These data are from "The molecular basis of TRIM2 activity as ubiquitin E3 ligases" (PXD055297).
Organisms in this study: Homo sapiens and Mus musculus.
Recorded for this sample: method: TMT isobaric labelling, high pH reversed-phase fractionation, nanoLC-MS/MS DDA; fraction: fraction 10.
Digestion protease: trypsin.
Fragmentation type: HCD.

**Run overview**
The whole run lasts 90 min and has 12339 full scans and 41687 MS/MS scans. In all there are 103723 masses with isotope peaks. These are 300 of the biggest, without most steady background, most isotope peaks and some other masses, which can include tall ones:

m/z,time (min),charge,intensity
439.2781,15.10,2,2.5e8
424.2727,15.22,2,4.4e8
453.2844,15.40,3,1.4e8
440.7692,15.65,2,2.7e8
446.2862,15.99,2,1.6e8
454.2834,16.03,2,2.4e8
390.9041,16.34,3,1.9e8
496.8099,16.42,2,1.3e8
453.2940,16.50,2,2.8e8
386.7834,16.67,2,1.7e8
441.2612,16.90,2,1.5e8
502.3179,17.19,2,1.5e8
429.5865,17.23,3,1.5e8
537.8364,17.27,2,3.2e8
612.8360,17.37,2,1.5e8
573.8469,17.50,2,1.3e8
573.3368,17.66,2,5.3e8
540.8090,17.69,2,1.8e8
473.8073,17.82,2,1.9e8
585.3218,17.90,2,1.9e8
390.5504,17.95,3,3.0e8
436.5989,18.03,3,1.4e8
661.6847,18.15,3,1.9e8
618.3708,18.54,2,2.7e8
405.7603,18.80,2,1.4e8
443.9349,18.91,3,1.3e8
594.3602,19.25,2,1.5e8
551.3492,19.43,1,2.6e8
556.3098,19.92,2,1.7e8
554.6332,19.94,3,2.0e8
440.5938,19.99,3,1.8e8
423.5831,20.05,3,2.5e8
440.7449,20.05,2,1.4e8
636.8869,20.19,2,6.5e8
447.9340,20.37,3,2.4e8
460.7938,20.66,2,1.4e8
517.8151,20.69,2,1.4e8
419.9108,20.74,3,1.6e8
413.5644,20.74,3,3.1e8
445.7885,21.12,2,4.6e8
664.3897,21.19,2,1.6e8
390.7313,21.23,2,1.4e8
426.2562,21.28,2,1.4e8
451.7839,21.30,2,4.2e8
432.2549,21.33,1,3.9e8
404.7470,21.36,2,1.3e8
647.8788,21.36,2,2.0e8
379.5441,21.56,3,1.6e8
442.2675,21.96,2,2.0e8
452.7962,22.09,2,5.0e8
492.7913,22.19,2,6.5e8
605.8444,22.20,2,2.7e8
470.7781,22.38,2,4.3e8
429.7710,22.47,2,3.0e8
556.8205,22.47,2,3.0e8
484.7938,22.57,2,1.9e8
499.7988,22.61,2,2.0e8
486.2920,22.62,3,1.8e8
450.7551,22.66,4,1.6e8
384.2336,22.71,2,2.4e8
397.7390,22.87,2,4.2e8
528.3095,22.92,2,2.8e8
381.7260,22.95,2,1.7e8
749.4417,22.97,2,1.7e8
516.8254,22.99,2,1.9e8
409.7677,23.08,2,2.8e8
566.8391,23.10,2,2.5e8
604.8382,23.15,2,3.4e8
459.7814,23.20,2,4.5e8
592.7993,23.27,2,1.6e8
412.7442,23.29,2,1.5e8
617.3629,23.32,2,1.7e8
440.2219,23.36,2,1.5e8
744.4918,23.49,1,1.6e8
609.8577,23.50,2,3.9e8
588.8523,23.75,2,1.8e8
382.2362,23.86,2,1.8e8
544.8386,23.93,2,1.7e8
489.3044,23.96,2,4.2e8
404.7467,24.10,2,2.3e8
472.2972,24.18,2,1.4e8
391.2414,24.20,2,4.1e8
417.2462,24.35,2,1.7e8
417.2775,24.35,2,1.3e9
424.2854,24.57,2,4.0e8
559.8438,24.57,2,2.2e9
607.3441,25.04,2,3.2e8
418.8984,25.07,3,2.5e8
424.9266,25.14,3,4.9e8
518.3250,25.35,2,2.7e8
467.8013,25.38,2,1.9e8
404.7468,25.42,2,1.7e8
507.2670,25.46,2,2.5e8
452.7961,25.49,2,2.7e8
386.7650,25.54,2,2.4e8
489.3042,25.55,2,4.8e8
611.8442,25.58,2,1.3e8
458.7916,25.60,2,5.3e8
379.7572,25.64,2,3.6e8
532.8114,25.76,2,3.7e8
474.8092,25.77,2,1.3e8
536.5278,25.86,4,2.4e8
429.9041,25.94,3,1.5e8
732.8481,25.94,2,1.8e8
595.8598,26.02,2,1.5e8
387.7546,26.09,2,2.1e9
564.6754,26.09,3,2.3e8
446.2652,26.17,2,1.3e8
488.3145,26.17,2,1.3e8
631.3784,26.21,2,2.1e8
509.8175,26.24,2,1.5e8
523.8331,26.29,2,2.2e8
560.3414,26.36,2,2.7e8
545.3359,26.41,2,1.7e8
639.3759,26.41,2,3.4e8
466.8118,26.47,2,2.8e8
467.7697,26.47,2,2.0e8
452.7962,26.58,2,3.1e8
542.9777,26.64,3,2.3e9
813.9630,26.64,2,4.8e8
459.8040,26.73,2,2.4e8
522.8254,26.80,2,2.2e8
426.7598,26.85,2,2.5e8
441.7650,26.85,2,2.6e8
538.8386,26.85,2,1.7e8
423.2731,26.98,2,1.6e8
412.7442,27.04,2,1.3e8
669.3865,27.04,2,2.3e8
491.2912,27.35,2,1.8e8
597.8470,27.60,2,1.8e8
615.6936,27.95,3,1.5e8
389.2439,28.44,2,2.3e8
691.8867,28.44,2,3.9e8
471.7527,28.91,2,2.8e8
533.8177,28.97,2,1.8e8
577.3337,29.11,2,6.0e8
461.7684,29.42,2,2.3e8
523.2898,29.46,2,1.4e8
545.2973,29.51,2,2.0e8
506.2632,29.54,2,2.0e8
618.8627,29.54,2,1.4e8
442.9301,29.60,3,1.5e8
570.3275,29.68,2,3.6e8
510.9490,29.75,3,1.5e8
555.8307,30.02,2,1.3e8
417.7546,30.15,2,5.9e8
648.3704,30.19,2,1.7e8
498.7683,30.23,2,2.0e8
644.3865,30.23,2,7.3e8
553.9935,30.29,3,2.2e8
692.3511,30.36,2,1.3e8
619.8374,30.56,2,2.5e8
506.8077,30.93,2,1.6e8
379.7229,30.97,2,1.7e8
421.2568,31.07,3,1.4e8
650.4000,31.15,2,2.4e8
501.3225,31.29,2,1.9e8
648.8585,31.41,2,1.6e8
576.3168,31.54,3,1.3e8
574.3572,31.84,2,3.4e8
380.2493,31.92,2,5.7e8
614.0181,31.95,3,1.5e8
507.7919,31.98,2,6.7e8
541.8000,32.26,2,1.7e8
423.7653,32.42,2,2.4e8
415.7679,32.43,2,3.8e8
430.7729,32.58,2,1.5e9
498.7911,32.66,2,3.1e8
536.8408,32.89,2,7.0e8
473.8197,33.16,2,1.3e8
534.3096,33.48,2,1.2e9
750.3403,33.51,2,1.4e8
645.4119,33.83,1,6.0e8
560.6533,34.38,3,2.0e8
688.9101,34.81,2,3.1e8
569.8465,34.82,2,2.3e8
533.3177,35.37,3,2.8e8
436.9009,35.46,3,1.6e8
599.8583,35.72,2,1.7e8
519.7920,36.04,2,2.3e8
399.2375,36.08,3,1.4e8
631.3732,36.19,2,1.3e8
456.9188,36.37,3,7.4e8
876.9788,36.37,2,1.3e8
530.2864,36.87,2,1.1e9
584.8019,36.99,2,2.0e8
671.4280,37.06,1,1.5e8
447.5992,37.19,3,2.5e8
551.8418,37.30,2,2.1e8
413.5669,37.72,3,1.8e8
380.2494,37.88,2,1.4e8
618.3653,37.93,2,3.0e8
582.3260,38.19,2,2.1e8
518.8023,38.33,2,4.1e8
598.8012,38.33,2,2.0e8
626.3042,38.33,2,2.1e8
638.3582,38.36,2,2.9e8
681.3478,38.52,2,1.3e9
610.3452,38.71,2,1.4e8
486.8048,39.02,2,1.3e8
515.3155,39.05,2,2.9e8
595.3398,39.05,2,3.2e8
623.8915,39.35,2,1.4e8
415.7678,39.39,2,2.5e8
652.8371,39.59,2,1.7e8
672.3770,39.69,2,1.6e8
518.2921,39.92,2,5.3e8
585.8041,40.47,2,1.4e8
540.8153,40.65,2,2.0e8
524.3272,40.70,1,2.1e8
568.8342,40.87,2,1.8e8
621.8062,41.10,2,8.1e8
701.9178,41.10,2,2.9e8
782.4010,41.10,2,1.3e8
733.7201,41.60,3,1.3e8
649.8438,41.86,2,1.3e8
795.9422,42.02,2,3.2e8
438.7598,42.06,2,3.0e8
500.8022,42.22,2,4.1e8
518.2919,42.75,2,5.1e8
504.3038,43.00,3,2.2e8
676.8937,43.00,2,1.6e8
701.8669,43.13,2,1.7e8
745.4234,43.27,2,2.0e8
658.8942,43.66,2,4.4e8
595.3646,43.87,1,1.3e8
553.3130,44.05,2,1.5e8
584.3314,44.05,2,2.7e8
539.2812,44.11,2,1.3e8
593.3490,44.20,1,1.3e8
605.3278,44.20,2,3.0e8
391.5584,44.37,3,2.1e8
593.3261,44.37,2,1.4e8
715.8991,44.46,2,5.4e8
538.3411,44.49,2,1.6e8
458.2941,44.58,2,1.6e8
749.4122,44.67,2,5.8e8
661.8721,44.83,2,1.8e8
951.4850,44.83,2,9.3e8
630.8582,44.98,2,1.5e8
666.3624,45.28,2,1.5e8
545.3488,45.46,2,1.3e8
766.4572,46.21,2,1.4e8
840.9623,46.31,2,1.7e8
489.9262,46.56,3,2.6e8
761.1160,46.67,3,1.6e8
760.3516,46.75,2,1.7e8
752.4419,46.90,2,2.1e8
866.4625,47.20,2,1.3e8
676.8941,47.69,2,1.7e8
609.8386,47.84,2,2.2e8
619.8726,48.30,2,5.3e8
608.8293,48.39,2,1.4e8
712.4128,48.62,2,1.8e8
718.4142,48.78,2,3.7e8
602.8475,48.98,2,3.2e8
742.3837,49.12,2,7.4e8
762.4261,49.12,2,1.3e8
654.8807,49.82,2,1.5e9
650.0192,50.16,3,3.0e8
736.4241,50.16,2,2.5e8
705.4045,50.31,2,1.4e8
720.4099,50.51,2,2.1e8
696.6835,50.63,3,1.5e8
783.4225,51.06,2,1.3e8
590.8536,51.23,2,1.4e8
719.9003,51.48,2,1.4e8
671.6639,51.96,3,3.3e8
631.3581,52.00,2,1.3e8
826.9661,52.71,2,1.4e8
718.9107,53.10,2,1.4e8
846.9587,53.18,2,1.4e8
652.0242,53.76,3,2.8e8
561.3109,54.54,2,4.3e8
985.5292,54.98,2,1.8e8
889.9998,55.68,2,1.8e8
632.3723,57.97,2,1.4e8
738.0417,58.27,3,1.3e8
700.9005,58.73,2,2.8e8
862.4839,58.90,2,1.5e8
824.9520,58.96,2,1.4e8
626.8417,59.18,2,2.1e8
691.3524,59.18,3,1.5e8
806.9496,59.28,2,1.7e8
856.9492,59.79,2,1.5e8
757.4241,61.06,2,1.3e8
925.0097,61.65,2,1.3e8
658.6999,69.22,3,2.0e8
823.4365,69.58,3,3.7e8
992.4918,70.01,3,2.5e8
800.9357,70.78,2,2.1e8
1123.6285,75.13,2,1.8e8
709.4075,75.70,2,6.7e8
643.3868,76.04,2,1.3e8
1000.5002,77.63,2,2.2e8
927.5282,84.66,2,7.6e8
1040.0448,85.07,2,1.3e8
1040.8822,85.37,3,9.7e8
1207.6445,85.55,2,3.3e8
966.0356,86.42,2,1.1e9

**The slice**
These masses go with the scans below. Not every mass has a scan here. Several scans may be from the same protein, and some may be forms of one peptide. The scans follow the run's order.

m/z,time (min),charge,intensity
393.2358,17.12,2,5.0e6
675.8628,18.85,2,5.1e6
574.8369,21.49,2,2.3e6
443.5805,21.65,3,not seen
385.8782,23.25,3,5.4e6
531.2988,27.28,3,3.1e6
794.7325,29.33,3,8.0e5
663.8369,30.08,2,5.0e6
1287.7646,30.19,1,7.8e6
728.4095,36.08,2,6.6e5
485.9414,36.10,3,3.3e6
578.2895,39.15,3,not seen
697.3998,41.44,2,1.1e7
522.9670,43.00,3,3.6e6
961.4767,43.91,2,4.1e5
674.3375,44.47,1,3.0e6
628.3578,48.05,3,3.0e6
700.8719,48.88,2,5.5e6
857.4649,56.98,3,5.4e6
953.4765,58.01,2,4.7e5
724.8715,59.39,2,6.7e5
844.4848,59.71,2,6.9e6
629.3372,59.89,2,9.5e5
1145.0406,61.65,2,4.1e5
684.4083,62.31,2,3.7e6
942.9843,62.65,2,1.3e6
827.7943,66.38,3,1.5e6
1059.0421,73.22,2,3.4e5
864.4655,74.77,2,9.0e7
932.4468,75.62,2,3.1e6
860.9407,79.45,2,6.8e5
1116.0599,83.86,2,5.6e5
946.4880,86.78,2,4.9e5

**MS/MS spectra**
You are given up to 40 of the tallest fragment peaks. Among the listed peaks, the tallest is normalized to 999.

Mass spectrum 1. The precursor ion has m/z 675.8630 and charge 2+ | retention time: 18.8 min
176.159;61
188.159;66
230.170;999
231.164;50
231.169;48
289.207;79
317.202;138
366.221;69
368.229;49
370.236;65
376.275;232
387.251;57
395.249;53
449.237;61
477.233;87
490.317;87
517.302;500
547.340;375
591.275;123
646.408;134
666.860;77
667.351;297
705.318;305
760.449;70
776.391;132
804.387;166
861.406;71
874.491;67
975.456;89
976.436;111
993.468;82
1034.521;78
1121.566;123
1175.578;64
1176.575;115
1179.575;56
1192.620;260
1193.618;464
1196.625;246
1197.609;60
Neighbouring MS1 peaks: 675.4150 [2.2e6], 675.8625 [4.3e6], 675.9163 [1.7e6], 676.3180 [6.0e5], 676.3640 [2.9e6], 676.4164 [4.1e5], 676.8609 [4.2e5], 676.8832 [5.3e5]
Best match: [TMT6plex]-SC[Carbamidomethyl]NNVGNK[TMT6plex] (confidence 99%)
Protein: Elongation factor 1-delta (Eef1d, A0A0R4J1E2)
Annotated peaks:
230.170	intact tag
547.340	y3
705.318	b4
667.351	precursor-NH3++
376.275	y1
804.387	b5
317.202	b1
646.408	y4
776.391	a5
591.275	b3
975.456	b7
490.317	y2
477.233	b2
289.207	a1
1034.521	y7
666.860	precursor-H2O++
861.406	b6
760.449	y5
874.491	y6
449.237	a2

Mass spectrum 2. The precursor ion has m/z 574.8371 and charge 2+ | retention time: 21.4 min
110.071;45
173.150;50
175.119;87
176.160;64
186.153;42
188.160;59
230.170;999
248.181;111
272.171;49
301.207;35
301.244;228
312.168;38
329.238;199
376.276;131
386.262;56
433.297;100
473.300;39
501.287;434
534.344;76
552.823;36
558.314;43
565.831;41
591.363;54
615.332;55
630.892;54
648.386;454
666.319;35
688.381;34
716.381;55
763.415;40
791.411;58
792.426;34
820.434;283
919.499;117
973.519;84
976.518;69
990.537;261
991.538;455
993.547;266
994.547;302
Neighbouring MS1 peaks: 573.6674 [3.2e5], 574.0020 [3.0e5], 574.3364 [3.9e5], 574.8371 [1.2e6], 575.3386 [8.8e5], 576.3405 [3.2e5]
Best match: [TMT6plex]-VGDGGTGK[TMT6plex] (confidence 99%)
Protein: GTP-binding nuclear protein Ran (Ran, P62827) (or a close relative)
Annotated peaks:
230.170	intact tag
648.386	y5
501.287	b3
820.434	y7
301.244	a1
329.238	b1
376.276	y1
433.297	y2
534.344	y3
386.262	b2
716.381	b6
615.332	b5
591.363	y4
558.314	b4
565.831	precursor-H2O++
763.415	y6
473.300	a3
688.381	a6

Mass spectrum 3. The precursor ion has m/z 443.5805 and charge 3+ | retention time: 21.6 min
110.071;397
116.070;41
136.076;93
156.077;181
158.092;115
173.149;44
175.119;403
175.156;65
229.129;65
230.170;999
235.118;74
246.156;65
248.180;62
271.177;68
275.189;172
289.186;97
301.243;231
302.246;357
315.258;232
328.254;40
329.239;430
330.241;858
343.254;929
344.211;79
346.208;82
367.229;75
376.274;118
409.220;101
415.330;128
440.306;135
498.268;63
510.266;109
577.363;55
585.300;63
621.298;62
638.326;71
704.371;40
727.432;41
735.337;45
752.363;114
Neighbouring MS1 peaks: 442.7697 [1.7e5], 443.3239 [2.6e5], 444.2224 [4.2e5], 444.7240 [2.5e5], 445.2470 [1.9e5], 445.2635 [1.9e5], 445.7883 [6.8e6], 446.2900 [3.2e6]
Best match: [TMT6plex]-IPHNQTYAR (confidence 99%)
Protein: Mitochondrial inner membrane protease ATP23 (Atp23, G3UW46)
Annotated peaks:
230.170	intact tag
343.254	b1
175.119	y1
110.071	immonium H
315.258	a1
440.306	b2
158.092	y1-NH3
752.363	y6
510.266	y4
409.220	y3
289.186	b3++
136.076	immonium Y
346.208	b4++
235.118	PH internal
638.326	y5
229.129	y2-NH3
246.156	y2
621.298	y5-NH3
577.363	b3
735.337	y6-NH3

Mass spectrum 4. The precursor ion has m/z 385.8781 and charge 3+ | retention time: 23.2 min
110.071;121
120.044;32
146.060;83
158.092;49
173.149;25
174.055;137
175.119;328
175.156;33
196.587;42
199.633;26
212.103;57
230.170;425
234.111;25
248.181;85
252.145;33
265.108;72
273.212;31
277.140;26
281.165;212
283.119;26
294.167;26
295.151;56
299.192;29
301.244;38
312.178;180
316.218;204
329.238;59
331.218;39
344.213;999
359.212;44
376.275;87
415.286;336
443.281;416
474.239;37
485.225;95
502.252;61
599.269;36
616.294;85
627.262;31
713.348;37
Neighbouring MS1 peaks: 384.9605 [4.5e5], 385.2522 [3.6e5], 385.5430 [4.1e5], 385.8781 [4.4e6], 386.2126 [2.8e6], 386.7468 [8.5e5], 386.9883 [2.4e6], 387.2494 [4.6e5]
Best match: [TMT6plex]-NVPNW[Trp->Kynurenin]HR (confidence 90%)
Protein: GTP-binding nuclear protein Ran (Ran, P62827)
Annotated peaks:
344.213	b1
230.170	intact tag
443.281	b2
415.286	a2
175.119	y1
316.218	a1
312.178	y2
110.071	immonium H
485.225	y3-NH3
616.294	y4
502.252	y3
212.103	PN internal
295.151	y2-NH3
158.092	y1-NH3
713.348	y5
599.269	y4-NH3
294.167	y2-H2O

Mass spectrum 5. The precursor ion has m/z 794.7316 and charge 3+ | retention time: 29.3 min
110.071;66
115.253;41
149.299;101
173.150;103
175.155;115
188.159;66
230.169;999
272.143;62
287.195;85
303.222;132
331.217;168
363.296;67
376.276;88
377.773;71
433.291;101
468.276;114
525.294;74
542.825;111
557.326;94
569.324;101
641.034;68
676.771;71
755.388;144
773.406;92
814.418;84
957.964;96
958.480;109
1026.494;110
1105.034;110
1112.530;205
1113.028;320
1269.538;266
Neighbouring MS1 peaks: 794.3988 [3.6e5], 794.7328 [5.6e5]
Best match: unassigned

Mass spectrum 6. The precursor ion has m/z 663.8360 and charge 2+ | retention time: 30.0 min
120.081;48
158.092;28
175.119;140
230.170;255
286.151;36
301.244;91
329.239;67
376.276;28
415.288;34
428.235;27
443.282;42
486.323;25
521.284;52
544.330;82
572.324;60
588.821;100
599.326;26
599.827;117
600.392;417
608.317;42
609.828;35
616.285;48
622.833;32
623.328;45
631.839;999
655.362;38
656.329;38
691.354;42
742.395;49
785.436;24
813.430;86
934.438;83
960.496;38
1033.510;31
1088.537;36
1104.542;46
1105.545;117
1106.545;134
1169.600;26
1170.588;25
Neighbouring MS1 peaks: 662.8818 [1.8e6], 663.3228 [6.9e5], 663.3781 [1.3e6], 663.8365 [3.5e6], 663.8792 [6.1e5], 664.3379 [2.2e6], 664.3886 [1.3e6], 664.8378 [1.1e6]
Best match: [TMT6plex]-VNEM[Oxidation]SAFQR (confidence 99%)
Protein: Fatty acid CoA ligase Acsl3 (Acsl3, Q9CZW4)
Annotated peaks:
631.839	precursor-CH4SO++
230.170	intact tag
175.119	y1
301.244	a1
813.430	b6-CH4SO
934.438	y8-CH4SO
544.330	a3
329.239	b1
572.324	b3
521.284	y4
742.395	b5-CH4SO
120.081	immonium F
691.354	y6-CH4SO
608.317	y5
443.282	b2
655.362	b4-CH4SO
960.496	b7-CH4SO
286.151	y2-NH3
415.288	a2
158.092	y1-NH3

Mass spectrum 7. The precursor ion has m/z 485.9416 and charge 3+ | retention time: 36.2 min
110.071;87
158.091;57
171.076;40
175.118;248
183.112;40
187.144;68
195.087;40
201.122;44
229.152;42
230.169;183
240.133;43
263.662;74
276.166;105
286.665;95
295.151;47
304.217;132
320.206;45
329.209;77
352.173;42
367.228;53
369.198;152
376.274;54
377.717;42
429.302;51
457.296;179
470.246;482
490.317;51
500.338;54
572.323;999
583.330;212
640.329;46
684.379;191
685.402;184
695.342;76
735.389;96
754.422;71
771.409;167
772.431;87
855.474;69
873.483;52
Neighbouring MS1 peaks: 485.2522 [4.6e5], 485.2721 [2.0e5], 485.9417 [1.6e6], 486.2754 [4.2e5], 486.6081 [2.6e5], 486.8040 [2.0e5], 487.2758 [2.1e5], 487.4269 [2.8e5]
Best match: [TMT6plex]-GK[Acetyl]DISTITGHR (confidence 90%)
Protein: Remodeling and spacing factor 1 (Rsf1, E9PWW9)
Annotated peaks:
572.323	b3
470.246	y4
175.118	y1
583.330	y5
684.379	y6
685.402	b4
230.169	intact tag
457.296	b2
771.409	y7
369.198	y3
286.665	b3++
110.071	immonium H
772.431	b5
754.422	b5-H2O
855.474	b6-H2O
158.091	y1-NH3
873.483	b6
429.302	a2
295.151	y2-NH3
201.122	IS internal
377.717	b5-H2O++
229.152	b2++
352.173	y3-NH3
195.087	GH internal
183.112	IS-H2O internal

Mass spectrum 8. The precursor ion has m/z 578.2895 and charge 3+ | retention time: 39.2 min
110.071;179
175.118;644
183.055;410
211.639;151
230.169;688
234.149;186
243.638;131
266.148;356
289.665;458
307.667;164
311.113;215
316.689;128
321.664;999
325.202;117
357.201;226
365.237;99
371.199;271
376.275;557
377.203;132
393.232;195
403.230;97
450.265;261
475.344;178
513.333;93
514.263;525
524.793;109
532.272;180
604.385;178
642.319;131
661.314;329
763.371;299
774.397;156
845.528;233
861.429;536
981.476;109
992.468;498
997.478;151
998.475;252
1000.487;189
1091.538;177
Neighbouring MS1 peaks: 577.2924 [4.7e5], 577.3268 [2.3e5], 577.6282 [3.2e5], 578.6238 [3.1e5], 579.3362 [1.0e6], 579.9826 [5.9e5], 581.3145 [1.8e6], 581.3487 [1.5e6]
Best match: [TMT6plex]-M[Oxidation]HQVMSIEEVER (confidence 99%)
Protein: Charged multivesicular body protein 6 (Chmp6, P0C0A3)
Annotated peaks:
321.664	b3++
230.169	intact tag
175.118	y1
861.429	y7
514.263	b2
992.468	y8
661.314	y5
371.199	b4++
450.265	b2-CH4SO
532.272	y4
110.071	immonium H
1091.538	y9
774.397	y6
377.203	b1
642.319	b3
403.230	y3

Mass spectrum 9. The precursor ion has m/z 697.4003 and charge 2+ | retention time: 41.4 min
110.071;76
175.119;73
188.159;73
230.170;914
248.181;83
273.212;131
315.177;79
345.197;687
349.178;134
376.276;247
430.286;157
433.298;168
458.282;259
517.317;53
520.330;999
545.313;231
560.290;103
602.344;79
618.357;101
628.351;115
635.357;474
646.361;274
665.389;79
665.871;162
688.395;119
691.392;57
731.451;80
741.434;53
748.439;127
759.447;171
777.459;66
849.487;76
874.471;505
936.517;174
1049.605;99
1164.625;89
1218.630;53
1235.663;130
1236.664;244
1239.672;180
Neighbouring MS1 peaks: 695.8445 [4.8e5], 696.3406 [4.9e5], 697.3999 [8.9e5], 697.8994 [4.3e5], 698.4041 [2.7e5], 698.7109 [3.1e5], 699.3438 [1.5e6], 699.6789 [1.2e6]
Best match: [TMT6plex]-DISTLN[Deamidated]SGK[TMT6plex] (confidence 99%)
Protein: Dolichyl-diphosphooligosaccharide--protein glycosyltransferase subunit 1 (Rpn1, Q91YQ5)
Annotated peaks:
520.330	y3
230.170	intact tag
345.197	b1
874.471	b6
635.357	y4
646.361	b4
458.282	b2
376.276	y1
545.313	b3
936.517	y7
759.447	b5
433.298	y2
430.286	a2
748.439	y5
688.395	precursor-H2O++
628.351	b4-H2O
1049.605	y8
731.451	a5
849.487	y6
517.317	a3
741.434	b5-H2O

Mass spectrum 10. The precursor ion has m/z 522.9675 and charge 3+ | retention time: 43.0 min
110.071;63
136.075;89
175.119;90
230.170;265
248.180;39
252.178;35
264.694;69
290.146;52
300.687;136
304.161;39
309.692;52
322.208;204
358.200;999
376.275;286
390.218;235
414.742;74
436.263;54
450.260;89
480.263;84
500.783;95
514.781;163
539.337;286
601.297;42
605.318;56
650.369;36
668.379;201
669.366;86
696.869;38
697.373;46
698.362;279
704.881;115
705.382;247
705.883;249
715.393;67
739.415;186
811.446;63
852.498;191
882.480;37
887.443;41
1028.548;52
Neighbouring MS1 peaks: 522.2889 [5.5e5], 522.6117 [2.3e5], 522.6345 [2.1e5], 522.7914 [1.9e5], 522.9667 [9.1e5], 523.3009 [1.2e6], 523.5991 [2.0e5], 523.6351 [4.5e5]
Best match: [TMT6plex]-VRDDIAEYK[TMT6plex] (confidence 99%)
Protein: Bystin (Bysl, O54825)
Annotated peaks:
358.200	b4++
376.275	y1
539.337	y2
698.362	b4-NH3
230.170	intact tag
668.379	y3
852.498	y5
739.415	y4
514.781	b7++
300.687	b3++
136.075	immonium Y
450.260	b6++
414.742	b5++
715.393	b4
811.446	b5-NH3
1028.548	b7
882.480	b6-NH3
650.369	y3-H2O

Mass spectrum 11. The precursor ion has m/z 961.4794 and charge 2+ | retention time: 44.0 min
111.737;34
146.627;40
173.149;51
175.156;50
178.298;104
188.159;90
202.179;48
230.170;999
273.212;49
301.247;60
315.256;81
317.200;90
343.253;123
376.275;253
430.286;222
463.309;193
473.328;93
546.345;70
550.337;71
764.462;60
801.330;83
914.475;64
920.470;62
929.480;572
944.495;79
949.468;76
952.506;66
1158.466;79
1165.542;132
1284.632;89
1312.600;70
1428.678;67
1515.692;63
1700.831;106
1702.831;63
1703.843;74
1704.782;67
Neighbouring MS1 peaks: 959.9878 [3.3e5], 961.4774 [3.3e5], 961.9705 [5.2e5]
Best match: [TMT6plex]-LSSSESEESFM[Oxidation]SK[TMT6plex] (confidence 99%)
Protein: Remodeling and spacing factor 1 (Rsf1, E9PWW9)
Annotated peaks:
230.170	intact tag
929.480	precursor-CH4SO++
376.275	y1
430.286	b2
463.309	y2
1165.542	b9
343.253	b1
315.256	a1
949.468	b7
1312.600	b10
546.345	y3-CH4SO
1428.678	y11-CH4SO
1515.692	y12-CH4SO

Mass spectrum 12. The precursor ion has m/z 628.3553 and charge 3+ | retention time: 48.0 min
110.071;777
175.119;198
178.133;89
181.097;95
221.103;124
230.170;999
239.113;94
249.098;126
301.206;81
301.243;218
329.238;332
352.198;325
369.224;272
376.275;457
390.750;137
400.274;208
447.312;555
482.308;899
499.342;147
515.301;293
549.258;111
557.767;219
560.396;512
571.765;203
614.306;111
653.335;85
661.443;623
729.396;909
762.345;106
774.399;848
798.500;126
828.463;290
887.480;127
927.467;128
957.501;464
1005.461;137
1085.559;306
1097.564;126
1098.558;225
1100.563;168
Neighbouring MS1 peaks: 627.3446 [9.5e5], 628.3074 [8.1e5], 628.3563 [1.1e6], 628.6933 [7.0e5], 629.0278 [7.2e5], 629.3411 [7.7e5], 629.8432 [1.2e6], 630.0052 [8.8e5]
Best match: [TMT6plex]-VGEVDVEQHTLAK[TMT6plex] (confidence 90%)
Protein: G2/mitotic-specific cyclin-B1 (Ccnb1, P24860)
Annotated peaks:
230.170	intact tag
729.396	b5
110.071	immonium H
661.443	y4
447.312	y2
560.396	y3
957.501	b7
376.275	y1
329.238	b1
352.198	HTL internal
1085.559	b8
515.301	b3
828.463	b6
301.243	a1
390.750	y5-H2O++
798.500	y5
221.103	HT-H2O internal
239.113	HT internal
653.335	b10-H2O++

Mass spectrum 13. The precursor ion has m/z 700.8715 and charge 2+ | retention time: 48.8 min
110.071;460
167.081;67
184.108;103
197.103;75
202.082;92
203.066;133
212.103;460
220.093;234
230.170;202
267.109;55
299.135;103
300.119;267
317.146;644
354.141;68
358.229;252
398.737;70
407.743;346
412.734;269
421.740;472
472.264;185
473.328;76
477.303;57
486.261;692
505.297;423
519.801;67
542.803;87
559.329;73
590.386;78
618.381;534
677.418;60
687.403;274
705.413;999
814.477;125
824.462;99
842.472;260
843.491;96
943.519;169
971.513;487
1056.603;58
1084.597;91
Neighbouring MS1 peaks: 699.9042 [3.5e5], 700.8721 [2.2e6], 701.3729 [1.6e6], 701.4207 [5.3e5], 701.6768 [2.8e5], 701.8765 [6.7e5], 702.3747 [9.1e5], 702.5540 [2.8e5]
Best match: [TMT6plex]-QFISHELPNS (confidence 99%)
Protein: Alpha/beta hydrolase domain-containing protein 17C (Abhd17c, Q8VCV1)
Annotated peaks:
705.413	b4
486.261	b6++
317.146	y3
618.381	b3
971.513	b6
421.740	b5++
110.071	immonium H
212.103	PN internal
505.297	b2
687.403	b4-H2O
412.734	b5-H2O++
300.119	y3-NH3
842.472	b5
358.229	b1
220.093	y2
230.170	intact tag
943.519	a6
203.066	y2-NH3
814.477	a5
184.108	PN-CO internal
299.135	y3-H2O
824.462	b5-H2O
202.082	y2-H2O
1084.597	b7
542.803	b7++
590.386	a3
354.141	SHE internal
677.418	a4
1056.603	a7
477.303	a2
267.109	HE internal

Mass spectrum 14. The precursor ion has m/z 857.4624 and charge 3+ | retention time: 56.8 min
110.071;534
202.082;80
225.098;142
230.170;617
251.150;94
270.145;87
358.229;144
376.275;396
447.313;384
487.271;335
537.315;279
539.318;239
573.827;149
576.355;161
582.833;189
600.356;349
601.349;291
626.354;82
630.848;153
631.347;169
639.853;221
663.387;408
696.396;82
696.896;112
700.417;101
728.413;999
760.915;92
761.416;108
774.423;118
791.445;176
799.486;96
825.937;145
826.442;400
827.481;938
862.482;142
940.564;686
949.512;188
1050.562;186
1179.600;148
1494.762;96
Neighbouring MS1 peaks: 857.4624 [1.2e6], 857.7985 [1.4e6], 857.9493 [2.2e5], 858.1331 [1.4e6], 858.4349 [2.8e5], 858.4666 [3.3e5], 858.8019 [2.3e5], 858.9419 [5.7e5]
Best match: [TMT6plex]-QELQVLHSNLETSAQSEAK[TMT6plex] (confidence 99%)
Protein: Huntingtin-interacting protein 1 (Hip1, Q8VD75)
Annotated peaks:
728.413	b4
827.481	b5
940.564	b6
230.170	intact tag
110.071	immonium H
663.387	y4
376.275	y1
447.313	y2
600.356	b3
487.271	b2
539.318	b7++
639.853	b9++
582.833	b8++
949.512	y7
1050.562	y8
791.445	y5
631.347	b9-H2O++ M+1
576.355	y3
630.848	b9-H2O++
573.827	b8-H2O++
1179.600	y9
358.229	b1
225.098	HS internal
862.482	y6
774.423	y5-NH3
696.896	b10++ M+1
761.416	b11++ M+1
700.417	a4
799.486	a5
251.150	LH internal
760.915	b11++
696.396	b10++
202.082	SN internal

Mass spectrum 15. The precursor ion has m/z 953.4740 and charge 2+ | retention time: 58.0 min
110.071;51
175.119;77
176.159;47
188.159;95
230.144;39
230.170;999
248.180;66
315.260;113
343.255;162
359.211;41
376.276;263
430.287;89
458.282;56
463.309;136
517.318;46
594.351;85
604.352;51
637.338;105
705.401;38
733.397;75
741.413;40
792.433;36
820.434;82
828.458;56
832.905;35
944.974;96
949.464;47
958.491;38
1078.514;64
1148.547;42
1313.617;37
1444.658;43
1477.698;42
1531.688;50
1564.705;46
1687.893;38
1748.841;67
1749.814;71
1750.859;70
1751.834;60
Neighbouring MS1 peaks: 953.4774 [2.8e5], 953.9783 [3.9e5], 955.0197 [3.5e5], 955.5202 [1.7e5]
Against scan 11, this peptide measures about 16.01 Da lighter. Shared peaks include that scan's b1, b2, b7, y1 and y2.
Best match: [TMT6plex]-LSSSESEESFMSK[TMT6plex] (confidence 99%)
Protein: Remodeling and spacing factor 1 (Rsf1, E9PWW9)
Annotated peaks:
230.170	intact tag
376.276	y1
343.255	b1
463.309	y2
315.260	a1
944.974	precursor-NH3++
430.287	b2
594.351	y3
820.434	b6
733.397	b5
1078.514	b8
828.458	y5
604.352	b4
949.464	b7
517.318	b3
741.413	y4
705.401	a5
792.433	a6

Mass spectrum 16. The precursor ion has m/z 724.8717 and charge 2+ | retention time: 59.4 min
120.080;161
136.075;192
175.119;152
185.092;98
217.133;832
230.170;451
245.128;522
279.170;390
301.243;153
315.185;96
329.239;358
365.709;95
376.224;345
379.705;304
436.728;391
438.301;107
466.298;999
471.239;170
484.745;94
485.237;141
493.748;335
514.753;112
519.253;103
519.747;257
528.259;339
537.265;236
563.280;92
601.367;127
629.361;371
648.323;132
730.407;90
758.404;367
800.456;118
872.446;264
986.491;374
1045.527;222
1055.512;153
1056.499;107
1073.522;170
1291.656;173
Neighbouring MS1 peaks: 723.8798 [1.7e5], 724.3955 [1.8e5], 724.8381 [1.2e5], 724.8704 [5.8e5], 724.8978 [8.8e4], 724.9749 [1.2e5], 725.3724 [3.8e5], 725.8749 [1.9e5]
Best match: [TMT6plex]-VHYENNSPFL (confidence 99%)
Protein: Dolichyl-diphosphooligosaccharide--protein glycosyltransferase subunit 1 (Rpn1, Q91YQ5)
Annotated peaks:
466.298	b2
217.133	PF-CO internal
245.128	PF internal
230.170	intact tag
436.728	b5++
279.170	y2
986.491	b6
629.361	b3
758.404	b4
329.239	b1
376.224	y3
528.259	b7-H2O++
493.748	b6++
872.446	b5
537.265	b7++
1045.527	a7
136.075	immonium Y
1073.522	b7
120.080	immonium F
301.243	a1
1055.512	b7-H2O
485.237	b6-NH3++
601.367	a3
1056.499	b7-NH3
438.301	a2
185.092	SP internal
484.745	b6-H2O++
730.407	a4

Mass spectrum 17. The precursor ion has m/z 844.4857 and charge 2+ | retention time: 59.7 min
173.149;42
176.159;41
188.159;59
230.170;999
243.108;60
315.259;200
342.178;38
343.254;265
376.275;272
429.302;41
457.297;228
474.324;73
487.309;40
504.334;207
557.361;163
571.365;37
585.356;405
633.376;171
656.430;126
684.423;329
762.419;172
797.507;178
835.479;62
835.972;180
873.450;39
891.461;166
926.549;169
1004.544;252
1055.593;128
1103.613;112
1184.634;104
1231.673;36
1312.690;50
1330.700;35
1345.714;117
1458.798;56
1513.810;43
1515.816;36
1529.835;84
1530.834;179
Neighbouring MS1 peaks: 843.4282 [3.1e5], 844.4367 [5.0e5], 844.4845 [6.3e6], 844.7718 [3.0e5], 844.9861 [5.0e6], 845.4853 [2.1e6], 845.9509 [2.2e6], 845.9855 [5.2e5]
Best match: [TMT6plex]-LNQVLEEEQK[TMT6plex] (confidence 99%)
Protein: Ubiquinone biosynthesis protein COQ9, mitochondrial (Coq9, Q8K1Z0)
Annotated peaks:
230.170	intact tag
585.356	b3
684.423	b4
376.275	y1
343.254	b1
1004.544	y6
457.297	b2
504.334	y2
315.259	a1
835.972	precursor-NH3++
797.507	b5
762.419	y4
633.376	y3
926.549	b6
891.461	y5
557.361	a3
1055.593	b7
656.430	a4
1345.714	y9
1103.613	y7
1184.634	b8
835.479	precursor-H2O++
243.108	NQ internal
1312.690	b9
429.302	a2
487.309	y2-NH3
873.450	y5-H2O
342.178	NQV internal
1231.673	y8

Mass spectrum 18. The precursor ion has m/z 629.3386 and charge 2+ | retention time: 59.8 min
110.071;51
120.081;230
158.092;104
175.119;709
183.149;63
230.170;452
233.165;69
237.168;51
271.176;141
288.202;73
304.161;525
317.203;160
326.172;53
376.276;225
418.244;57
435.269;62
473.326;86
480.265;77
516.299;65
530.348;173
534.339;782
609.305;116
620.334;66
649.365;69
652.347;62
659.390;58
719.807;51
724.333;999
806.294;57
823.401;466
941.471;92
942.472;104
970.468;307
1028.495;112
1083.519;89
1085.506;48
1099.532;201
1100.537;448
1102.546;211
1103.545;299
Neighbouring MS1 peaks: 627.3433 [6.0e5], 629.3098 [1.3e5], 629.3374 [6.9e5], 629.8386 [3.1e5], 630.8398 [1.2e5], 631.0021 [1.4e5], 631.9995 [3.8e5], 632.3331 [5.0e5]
Best match: [TMT6plex]-SYEDVFIR (confidence 99%)
Protein: Fatty acid CoA ligase Acsl3 (Acsl3, Q9CZW4)
Annotated peaks:
724.333	b4
534.339	y4
175.119	y1
823.401	b5
230.170	intact tag
970.468	b6
120.081	immonium F
317.203	b1
271.176	y2-NH3
609.305	b3
942.472	a6
158.092	y1-NH3
941.471	y7
480.265	b2
288.202	y2
649.365	y5
620.334	precursor-H2O++
435.269	y3
418.244	y3-NH3

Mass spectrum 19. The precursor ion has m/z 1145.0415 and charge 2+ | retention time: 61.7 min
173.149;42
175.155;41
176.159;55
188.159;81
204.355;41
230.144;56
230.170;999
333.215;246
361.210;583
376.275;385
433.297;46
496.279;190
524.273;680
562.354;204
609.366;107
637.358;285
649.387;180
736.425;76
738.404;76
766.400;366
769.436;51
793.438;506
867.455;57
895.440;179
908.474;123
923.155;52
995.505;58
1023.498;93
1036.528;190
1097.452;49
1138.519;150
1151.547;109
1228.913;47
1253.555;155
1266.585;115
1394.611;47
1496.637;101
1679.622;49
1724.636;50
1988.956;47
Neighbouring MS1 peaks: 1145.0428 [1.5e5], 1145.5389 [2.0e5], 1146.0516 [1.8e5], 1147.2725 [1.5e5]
Best match: [TMT6plex]-MYIEEQDDQDGSSWK[TMT6plex] (confidence 99%)
Protein: Remodeling and spacing factor 1 (Rsf1, E9PWW9)
Annotated peaks:
230.170	intact tag
524.273	b2
361.210	b1
793.438	y5
376.275	y1
766.400	b4
637.358	b3
333.215	a1
562.354	y2
1036.528	y7
496.279	a2
649.387	y3
895.440	b5
1253.555	b8
1138.519	b7
908.474	y6
1266.585	y9
1151.547	y8
609.366	a3
1496.637	b10
1023.498	b6
738.404	a4
736.425	y4
995.505	a6

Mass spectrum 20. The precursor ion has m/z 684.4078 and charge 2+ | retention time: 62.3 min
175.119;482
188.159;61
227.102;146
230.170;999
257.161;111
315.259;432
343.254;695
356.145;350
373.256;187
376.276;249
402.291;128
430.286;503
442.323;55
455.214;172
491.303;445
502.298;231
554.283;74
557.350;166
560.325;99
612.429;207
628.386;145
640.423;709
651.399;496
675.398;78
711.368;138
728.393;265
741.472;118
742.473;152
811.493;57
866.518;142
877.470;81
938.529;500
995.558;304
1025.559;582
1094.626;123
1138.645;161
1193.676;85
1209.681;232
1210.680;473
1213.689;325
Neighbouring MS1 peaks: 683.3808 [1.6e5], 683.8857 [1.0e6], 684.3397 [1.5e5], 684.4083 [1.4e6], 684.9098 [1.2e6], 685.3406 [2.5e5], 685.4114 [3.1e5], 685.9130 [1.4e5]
Best match: [TMT6plex]-LSPIPEEVVR (confidence 99%)
Protein: Remodeling and spacing factor 1 (Rsf1, E9PWW9)
Annotated peaks:
230.170	intact tag
640.423	b4
343.254	b1
1025.559	y9
430.286	b2
938.529	y8
175.119	y1
315.259	a1
356.145	PEE internal
995.558	b7
728.393	y6
502.298	y4
612.429	a4
373.256	y3
455.214	PEEV internal
227.102	PE internal
866.518	b6
711.368	y6-NH3
402.291	a2
1094.626	b8
257.161	y2-NH3
675.398	precursor-H2O++
554.283	PEEVV internal

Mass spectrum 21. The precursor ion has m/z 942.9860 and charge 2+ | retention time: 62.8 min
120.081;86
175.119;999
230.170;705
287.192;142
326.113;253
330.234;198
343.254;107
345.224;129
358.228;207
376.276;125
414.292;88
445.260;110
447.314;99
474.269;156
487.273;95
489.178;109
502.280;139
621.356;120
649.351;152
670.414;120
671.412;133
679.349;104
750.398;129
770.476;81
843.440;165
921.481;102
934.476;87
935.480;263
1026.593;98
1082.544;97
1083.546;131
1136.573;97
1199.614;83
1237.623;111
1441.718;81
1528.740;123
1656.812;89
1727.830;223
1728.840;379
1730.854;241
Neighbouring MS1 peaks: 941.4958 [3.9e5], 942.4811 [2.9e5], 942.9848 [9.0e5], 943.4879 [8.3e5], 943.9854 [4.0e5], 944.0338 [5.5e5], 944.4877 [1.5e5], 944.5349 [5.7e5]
Best match: [TMT6plex]-GASGFTGQFVTEEVAR (confidence 99%)
Protein: Saccharopine dehydrogenase-like oxidoreductase (Sccpdh, Q8R127)
Annotated peaks:
175.119	y1
230.170	intact tag
935.480	b8
358.228	b2
330.234	a2
474.269	y4
649.351	b5
287.192	b1
502.280	b4
1083.546	b9 M+1
345.224	y3
750.398	b6
621.356	a5
445.260	b3
1082.544	b9
934.476	precursor-NH3++
120.081	immonium F

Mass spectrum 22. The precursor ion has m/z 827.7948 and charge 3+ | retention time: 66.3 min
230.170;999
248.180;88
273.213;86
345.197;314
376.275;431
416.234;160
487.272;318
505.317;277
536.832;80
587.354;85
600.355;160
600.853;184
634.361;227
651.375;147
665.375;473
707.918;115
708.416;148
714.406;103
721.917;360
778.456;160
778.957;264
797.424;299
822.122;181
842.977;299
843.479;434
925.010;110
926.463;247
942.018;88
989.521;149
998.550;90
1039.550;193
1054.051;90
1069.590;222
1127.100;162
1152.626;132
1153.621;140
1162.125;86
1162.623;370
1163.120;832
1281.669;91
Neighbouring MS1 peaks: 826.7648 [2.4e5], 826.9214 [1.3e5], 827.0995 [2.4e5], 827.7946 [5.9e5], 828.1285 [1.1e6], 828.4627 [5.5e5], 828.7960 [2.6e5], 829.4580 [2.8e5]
Best match: [TMT6plex]-DAALNK[TMT6plex]EELLEYEEK[TMT6plex] (confidence 99%)
Protein: Ubiquitin carboxyl-terminal hydrolase 5 (Usp5, P56399)
Annotated peaks:
230.170	intact tag
665.375	b8++
843.479	b11++ M+1
376.275	y1
721.917	b9++
487.272	b3
345.197	b1
797.424	y4
842.977	b11++
505.317	y2
778.957	b10++ M+1
926.463	y5
634.361	y3
1039.550	y6
600.853	b7++
822.122	precursor-NH3+++
416.234	b2
778.456	b10++
600.355	b4
1153.621	y7 M+1
1152.626	y7
1281.669	y8

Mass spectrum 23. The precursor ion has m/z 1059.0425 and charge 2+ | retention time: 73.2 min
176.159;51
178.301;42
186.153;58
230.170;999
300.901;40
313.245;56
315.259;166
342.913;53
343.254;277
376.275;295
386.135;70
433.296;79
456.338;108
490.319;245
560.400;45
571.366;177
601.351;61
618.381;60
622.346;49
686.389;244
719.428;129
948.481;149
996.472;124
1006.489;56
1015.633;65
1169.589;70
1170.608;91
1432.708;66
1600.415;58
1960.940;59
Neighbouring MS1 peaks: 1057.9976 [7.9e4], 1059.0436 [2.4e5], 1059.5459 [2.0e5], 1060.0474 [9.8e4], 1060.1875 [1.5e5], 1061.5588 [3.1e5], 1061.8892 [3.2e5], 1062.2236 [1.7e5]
Best match: [TMT6plex]-LLDDFDGTYETQGGK[TMT6plex] (confidence 99%)
Protein: Ephrin type-A receptor 1 (Epha1, Q60750)
Annotated peaks:
230.170	intact tag
376.275	y1
343.254	b1
490.319	y3
686.389	b4
571.366	b3
315.259	a1
948.481	b6
719.428	y5
456.338	b2
433.296	y2
1169.589	y9
601.351	y4-NH3
618.381	y4

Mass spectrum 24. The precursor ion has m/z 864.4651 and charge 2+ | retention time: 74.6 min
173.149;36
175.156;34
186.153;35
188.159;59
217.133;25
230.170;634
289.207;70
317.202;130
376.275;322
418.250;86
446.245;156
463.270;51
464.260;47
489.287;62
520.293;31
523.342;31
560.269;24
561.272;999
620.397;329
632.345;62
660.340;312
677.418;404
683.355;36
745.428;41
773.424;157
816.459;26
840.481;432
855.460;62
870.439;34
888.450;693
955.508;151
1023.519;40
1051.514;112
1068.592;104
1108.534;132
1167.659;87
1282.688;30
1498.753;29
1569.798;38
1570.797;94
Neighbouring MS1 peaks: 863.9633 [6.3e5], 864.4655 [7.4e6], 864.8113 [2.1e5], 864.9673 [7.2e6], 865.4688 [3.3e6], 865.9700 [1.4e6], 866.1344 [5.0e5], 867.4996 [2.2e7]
Best match: [TMT6plex]-SEDVLDYGPFK[TMT6plex] (confidence 99%)
Protein: Dolichyl-diphosphooligosaccharide--protein glycosyltransferase subunit 1 (Rpn1, Q91YQ5)
Annotated peaks:
561.272	b3
888.450	b6
230.170	intact tag
840.481	y5
677.418	y4
620.397	y3
376.275	y1
660.340	b4
773.424	b5
446.245	b2
955.508	y6
1108.534	b8
317.202	b1
1051.514	b7
1068.592	y7
1167.659	y8
418.250	a2
289.207	a1
855.460	precursor-H2O++
632.345	a4
745.428	a5
1023.519	a7
870.439	b6-H2O
523.342	y2
1282.688	y9

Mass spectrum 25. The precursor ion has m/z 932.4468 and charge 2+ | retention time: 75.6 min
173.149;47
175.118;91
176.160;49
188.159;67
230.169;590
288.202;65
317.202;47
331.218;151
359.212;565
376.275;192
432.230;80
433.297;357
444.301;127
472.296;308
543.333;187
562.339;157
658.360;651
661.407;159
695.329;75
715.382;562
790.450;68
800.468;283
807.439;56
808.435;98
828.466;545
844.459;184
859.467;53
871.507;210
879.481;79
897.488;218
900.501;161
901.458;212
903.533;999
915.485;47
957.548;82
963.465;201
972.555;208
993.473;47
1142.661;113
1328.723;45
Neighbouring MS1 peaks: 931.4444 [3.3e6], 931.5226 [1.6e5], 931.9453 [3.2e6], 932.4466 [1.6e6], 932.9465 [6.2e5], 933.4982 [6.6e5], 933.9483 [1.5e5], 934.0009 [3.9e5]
Best match: no confident match

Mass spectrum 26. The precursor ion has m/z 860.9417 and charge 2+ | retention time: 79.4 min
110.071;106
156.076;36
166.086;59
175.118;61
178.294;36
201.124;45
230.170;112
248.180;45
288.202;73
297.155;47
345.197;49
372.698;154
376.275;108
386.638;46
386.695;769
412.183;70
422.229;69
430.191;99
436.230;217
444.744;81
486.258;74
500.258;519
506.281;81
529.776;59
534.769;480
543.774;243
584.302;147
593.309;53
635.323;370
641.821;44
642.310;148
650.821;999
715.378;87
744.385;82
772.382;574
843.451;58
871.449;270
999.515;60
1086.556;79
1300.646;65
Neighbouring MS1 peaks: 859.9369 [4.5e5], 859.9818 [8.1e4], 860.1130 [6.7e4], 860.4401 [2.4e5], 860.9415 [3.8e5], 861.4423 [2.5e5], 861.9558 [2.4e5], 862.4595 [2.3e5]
Best match: [TMT6plex]-FEEHVQSVDIAAF (confidence 99%)
Protein: Elongation factor 1-delta (Eef1d, A0A0R4J1E2)
Annotated peaks:
650.821	b9++
772.382	b4
500.258	b6++
534.769	b7-H2O++
635.323	b3
871.449	b5
543.774	b7++
642.310	b9-NH3++
584.302	b8-H2O++
230.170	intact tag
110.071	immonium H
430.191	QSVD internal
744.385	a4
506.281	b2
1300.646	b9
999.515	b6
166.086	y1
843.451	a5
593.309	b8++
641.821	b9-H2O++

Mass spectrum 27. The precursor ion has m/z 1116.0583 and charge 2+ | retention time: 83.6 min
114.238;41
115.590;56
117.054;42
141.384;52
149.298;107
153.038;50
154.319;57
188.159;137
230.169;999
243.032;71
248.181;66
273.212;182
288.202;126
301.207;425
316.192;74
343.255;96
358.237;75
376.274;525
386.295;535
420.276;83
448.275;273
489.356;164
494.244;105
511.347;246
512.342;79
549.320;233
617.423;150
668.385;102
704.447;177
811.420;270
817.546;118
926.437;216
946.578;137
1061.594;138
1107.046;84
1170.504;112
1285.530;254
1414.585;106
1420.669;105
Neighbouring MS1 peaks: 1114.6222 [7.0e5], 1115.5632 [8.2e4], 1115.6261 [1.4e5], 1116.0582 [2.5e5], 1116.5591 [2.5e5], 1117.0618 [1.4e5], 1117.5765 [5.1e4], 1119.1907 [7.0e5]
Best match: [TMT6plex]-AFTFDDEDDELSQLK[TMT6plex] (confidence 99%)
Protein: Spermatogenesis-defective protein 39 homolog (Vipas39, Q8BGQ1)
Annotated peaks:
230.169	intact tag
376.274	y1
301.207	b1
448.275	b2
811.420	b5
1285.530	b9
549.320	b3
926.437	b6
273.212	a1
704.447	y4
489.356	y2
617.423	y3
1061.594	y7
946.578	y6
817.546	y5
1170.504	b8
1414.585	b10
1107.046	precursor-H2O++
420.276	a2

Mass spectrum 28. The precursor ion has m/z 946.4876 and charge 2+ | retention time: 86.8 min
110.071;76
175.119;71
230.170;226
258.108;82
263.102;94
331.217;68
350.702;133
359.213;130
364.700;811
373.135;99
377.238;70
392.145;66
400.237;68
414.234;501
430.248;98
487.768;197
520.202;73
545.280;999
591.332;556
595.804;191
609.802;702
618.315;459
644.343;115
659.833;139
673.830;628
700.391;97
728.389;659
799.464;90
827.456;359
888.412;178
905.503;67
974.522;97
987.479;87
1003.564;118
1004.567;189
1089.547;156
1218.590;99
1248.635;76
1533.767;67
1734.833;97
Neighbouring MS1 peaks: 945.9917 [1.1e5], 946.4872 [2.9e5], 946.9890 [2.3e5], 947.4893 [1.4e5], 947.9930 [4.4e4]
Best match: [TMT6plex]-FVDHVFDEQVIDSL (confidence 99%)
Protein: Dolichyl-diphosphooligosaccharide--protein glycosyltransferase subunit 1 (Rpn1, Q91YQ5)
Annotated peaks:
545.280	b7++
609.802	b8++
728.389	b4
673.830	b9++
591.332	b3
827.456	b5
230.170	intact tag
1089.547	b7
373.135	DEQ internal
1218.590	b8
974.522	b6
700.391	a4
263.102	FD internal
799.464	a5
258.108	EQ internal
110.071	immonium H
520.202	FDEQ internal
377.238	b1
392.145	FDE internal

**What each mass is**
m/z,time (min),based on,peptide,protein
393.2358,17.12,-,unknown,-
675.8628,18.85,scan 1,[TMT6plex]-SC[Carbamidomethyl]NNVGNK[TMT6plex],Eef1d
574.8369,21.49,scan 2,[TMT6plex]-VGDGGTGK[TMT6plex],Ran (or a close relative)
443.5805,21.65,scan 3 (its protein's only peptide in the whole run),[TMT6plex]-IPHNQTYAR,Atp23 (rests on one peptide)
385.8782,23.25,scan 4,[TMT6plex]-NVPNW[Trp->Kynurenin]HR,Ran
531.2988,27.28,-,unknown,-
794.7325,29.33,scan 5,unknown,-
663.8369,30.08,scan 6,[TMT6plex]-VNEM[Oxidation]SAFQR,Acsl3
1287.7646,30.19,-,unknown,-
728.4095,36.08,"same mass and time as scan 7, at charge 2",[TMT6plex]-GK[Acetyl]DISTITGHR,Rsf1
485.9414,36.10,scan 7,[TMT6plex]-GK[Acetyl]DISTITGHR,Rsf1
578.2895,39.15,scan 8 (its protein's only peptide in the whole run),[TMT6plex]-M[Oxidation]HQVMSIEEVER,Chmp6 (rests on one peptide)
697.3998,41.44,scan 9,[TMT6plex]-DISTLN[Deamidated]SGK[TMT6plex],Rpn1
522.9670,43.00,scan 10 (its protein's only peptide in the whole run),[TMT6plex]-VRDDIAEYK[TMT6plex],Bysl (rests on one peptide)
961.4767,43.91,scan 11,[TMT6plex]-LSSSESEESFM[Oxidation]SK[TMT6plex],Rsf1
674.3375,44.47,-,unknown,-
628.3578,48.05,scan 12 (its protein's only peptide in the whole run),[TMT6plex]-VGEVDVEQHTLAK[TMT6plex],Ccnb1 (rests on one peptide)
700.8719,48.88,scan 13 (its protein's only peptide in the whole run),[TMT6plex]-QFISHELPNS,Abhd17c (rests on one peptide)
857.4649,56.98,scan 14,[TMT6plex]-QELQVLHSNLETSAQSEAK[TMT6plex],Hip1
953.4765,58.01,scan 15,[TMT6plex]-LSSSESEESFMSK[TMT6plex],Rsf1
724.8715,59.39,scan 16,[TMT6plex]-VHYENNSPFL,Rpn1
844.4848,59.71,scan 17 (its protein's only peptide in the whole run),[TMT6plex]-LNQVLEEEQK[TMT6plex],Coq9 (rests on one peptide)
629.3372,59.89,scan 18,[TMT6plex]-SYEDVFIR,Acsl3
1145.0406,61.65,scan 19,[TMT6plex]-MYIEEQDDQDGSSWK[TMT6plex],Rsf1
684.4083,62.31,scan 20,[TMT6plex]-LSPIPEEVVR,Rsf1
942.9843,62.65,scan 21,[TMT6plex]-GASGFTGQFVTEEVAR,Sccpdh
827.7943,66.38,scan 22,[TMT6plex]-DAALNK[TMT6plex]EELLEYEEK[TMT6plex],Usp5
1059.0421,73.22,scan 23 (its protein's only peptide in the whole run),[TMT6plex]-LLDDFDGTYETQGGK[TMT6plex],Epha1 (rests on one peptide)
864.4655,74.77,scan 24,[TMT6plex]-SEDVLDYGPFK[TMT6plex],Rpn1
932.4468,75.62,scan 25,unknown,-
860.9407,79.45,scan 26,[TMT6plex]-FEEHVQSVDIAAF,Eef1d
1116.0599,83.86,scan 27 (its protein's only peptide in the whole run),[TMT6plex]-AFTFDDEDDELSQLK[TMT6plex],Vipas39 (rests on one peptide)
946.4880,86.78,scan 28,[TMT6plex]-FVDHVFDEQVIDSL,Rpn1

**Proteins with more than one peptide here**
- Scans 1 and 26: 2 peptides of Elongation factor 1-delta (Eef1d, A0A0R4J1E2). These scans cover residues 293-300 and 645-657 of its 660 residues.
- Scans 2 and 4: 2 peptides of GTP-binding nuclear protein Ran (Ran, P62827). These scans cover residues 16-23 and 100-106 of its 216 residues. 1 of the peptides could also come from a close relative.
- Scans 6 and 18: 2 peptides of Fatty acid CoA ligase Acsl3 (Acsl3, Q9CZW4). These scans cover residues 136-143 and 398-406 of its 720 residues.
- Scans 7, 11, 15, 19 and 20: 4 peptides of Remodeling and spacing factor 1 (Rsf1, E9PWW9). These scans cover residues 180-194, 607-616, 1052-1062 and 1248-1260 of its 1441 residues.
- Scans 9, 16, 24 and 28: 4 peptides of Dolichyl-diphosphooligosaccharide--protein glycosyltransferase subunit 1 (Rpn1, Q91YQ5). These scans cover residues 195-205, 217-226, 356-369 and 509-517 of its 608 residues.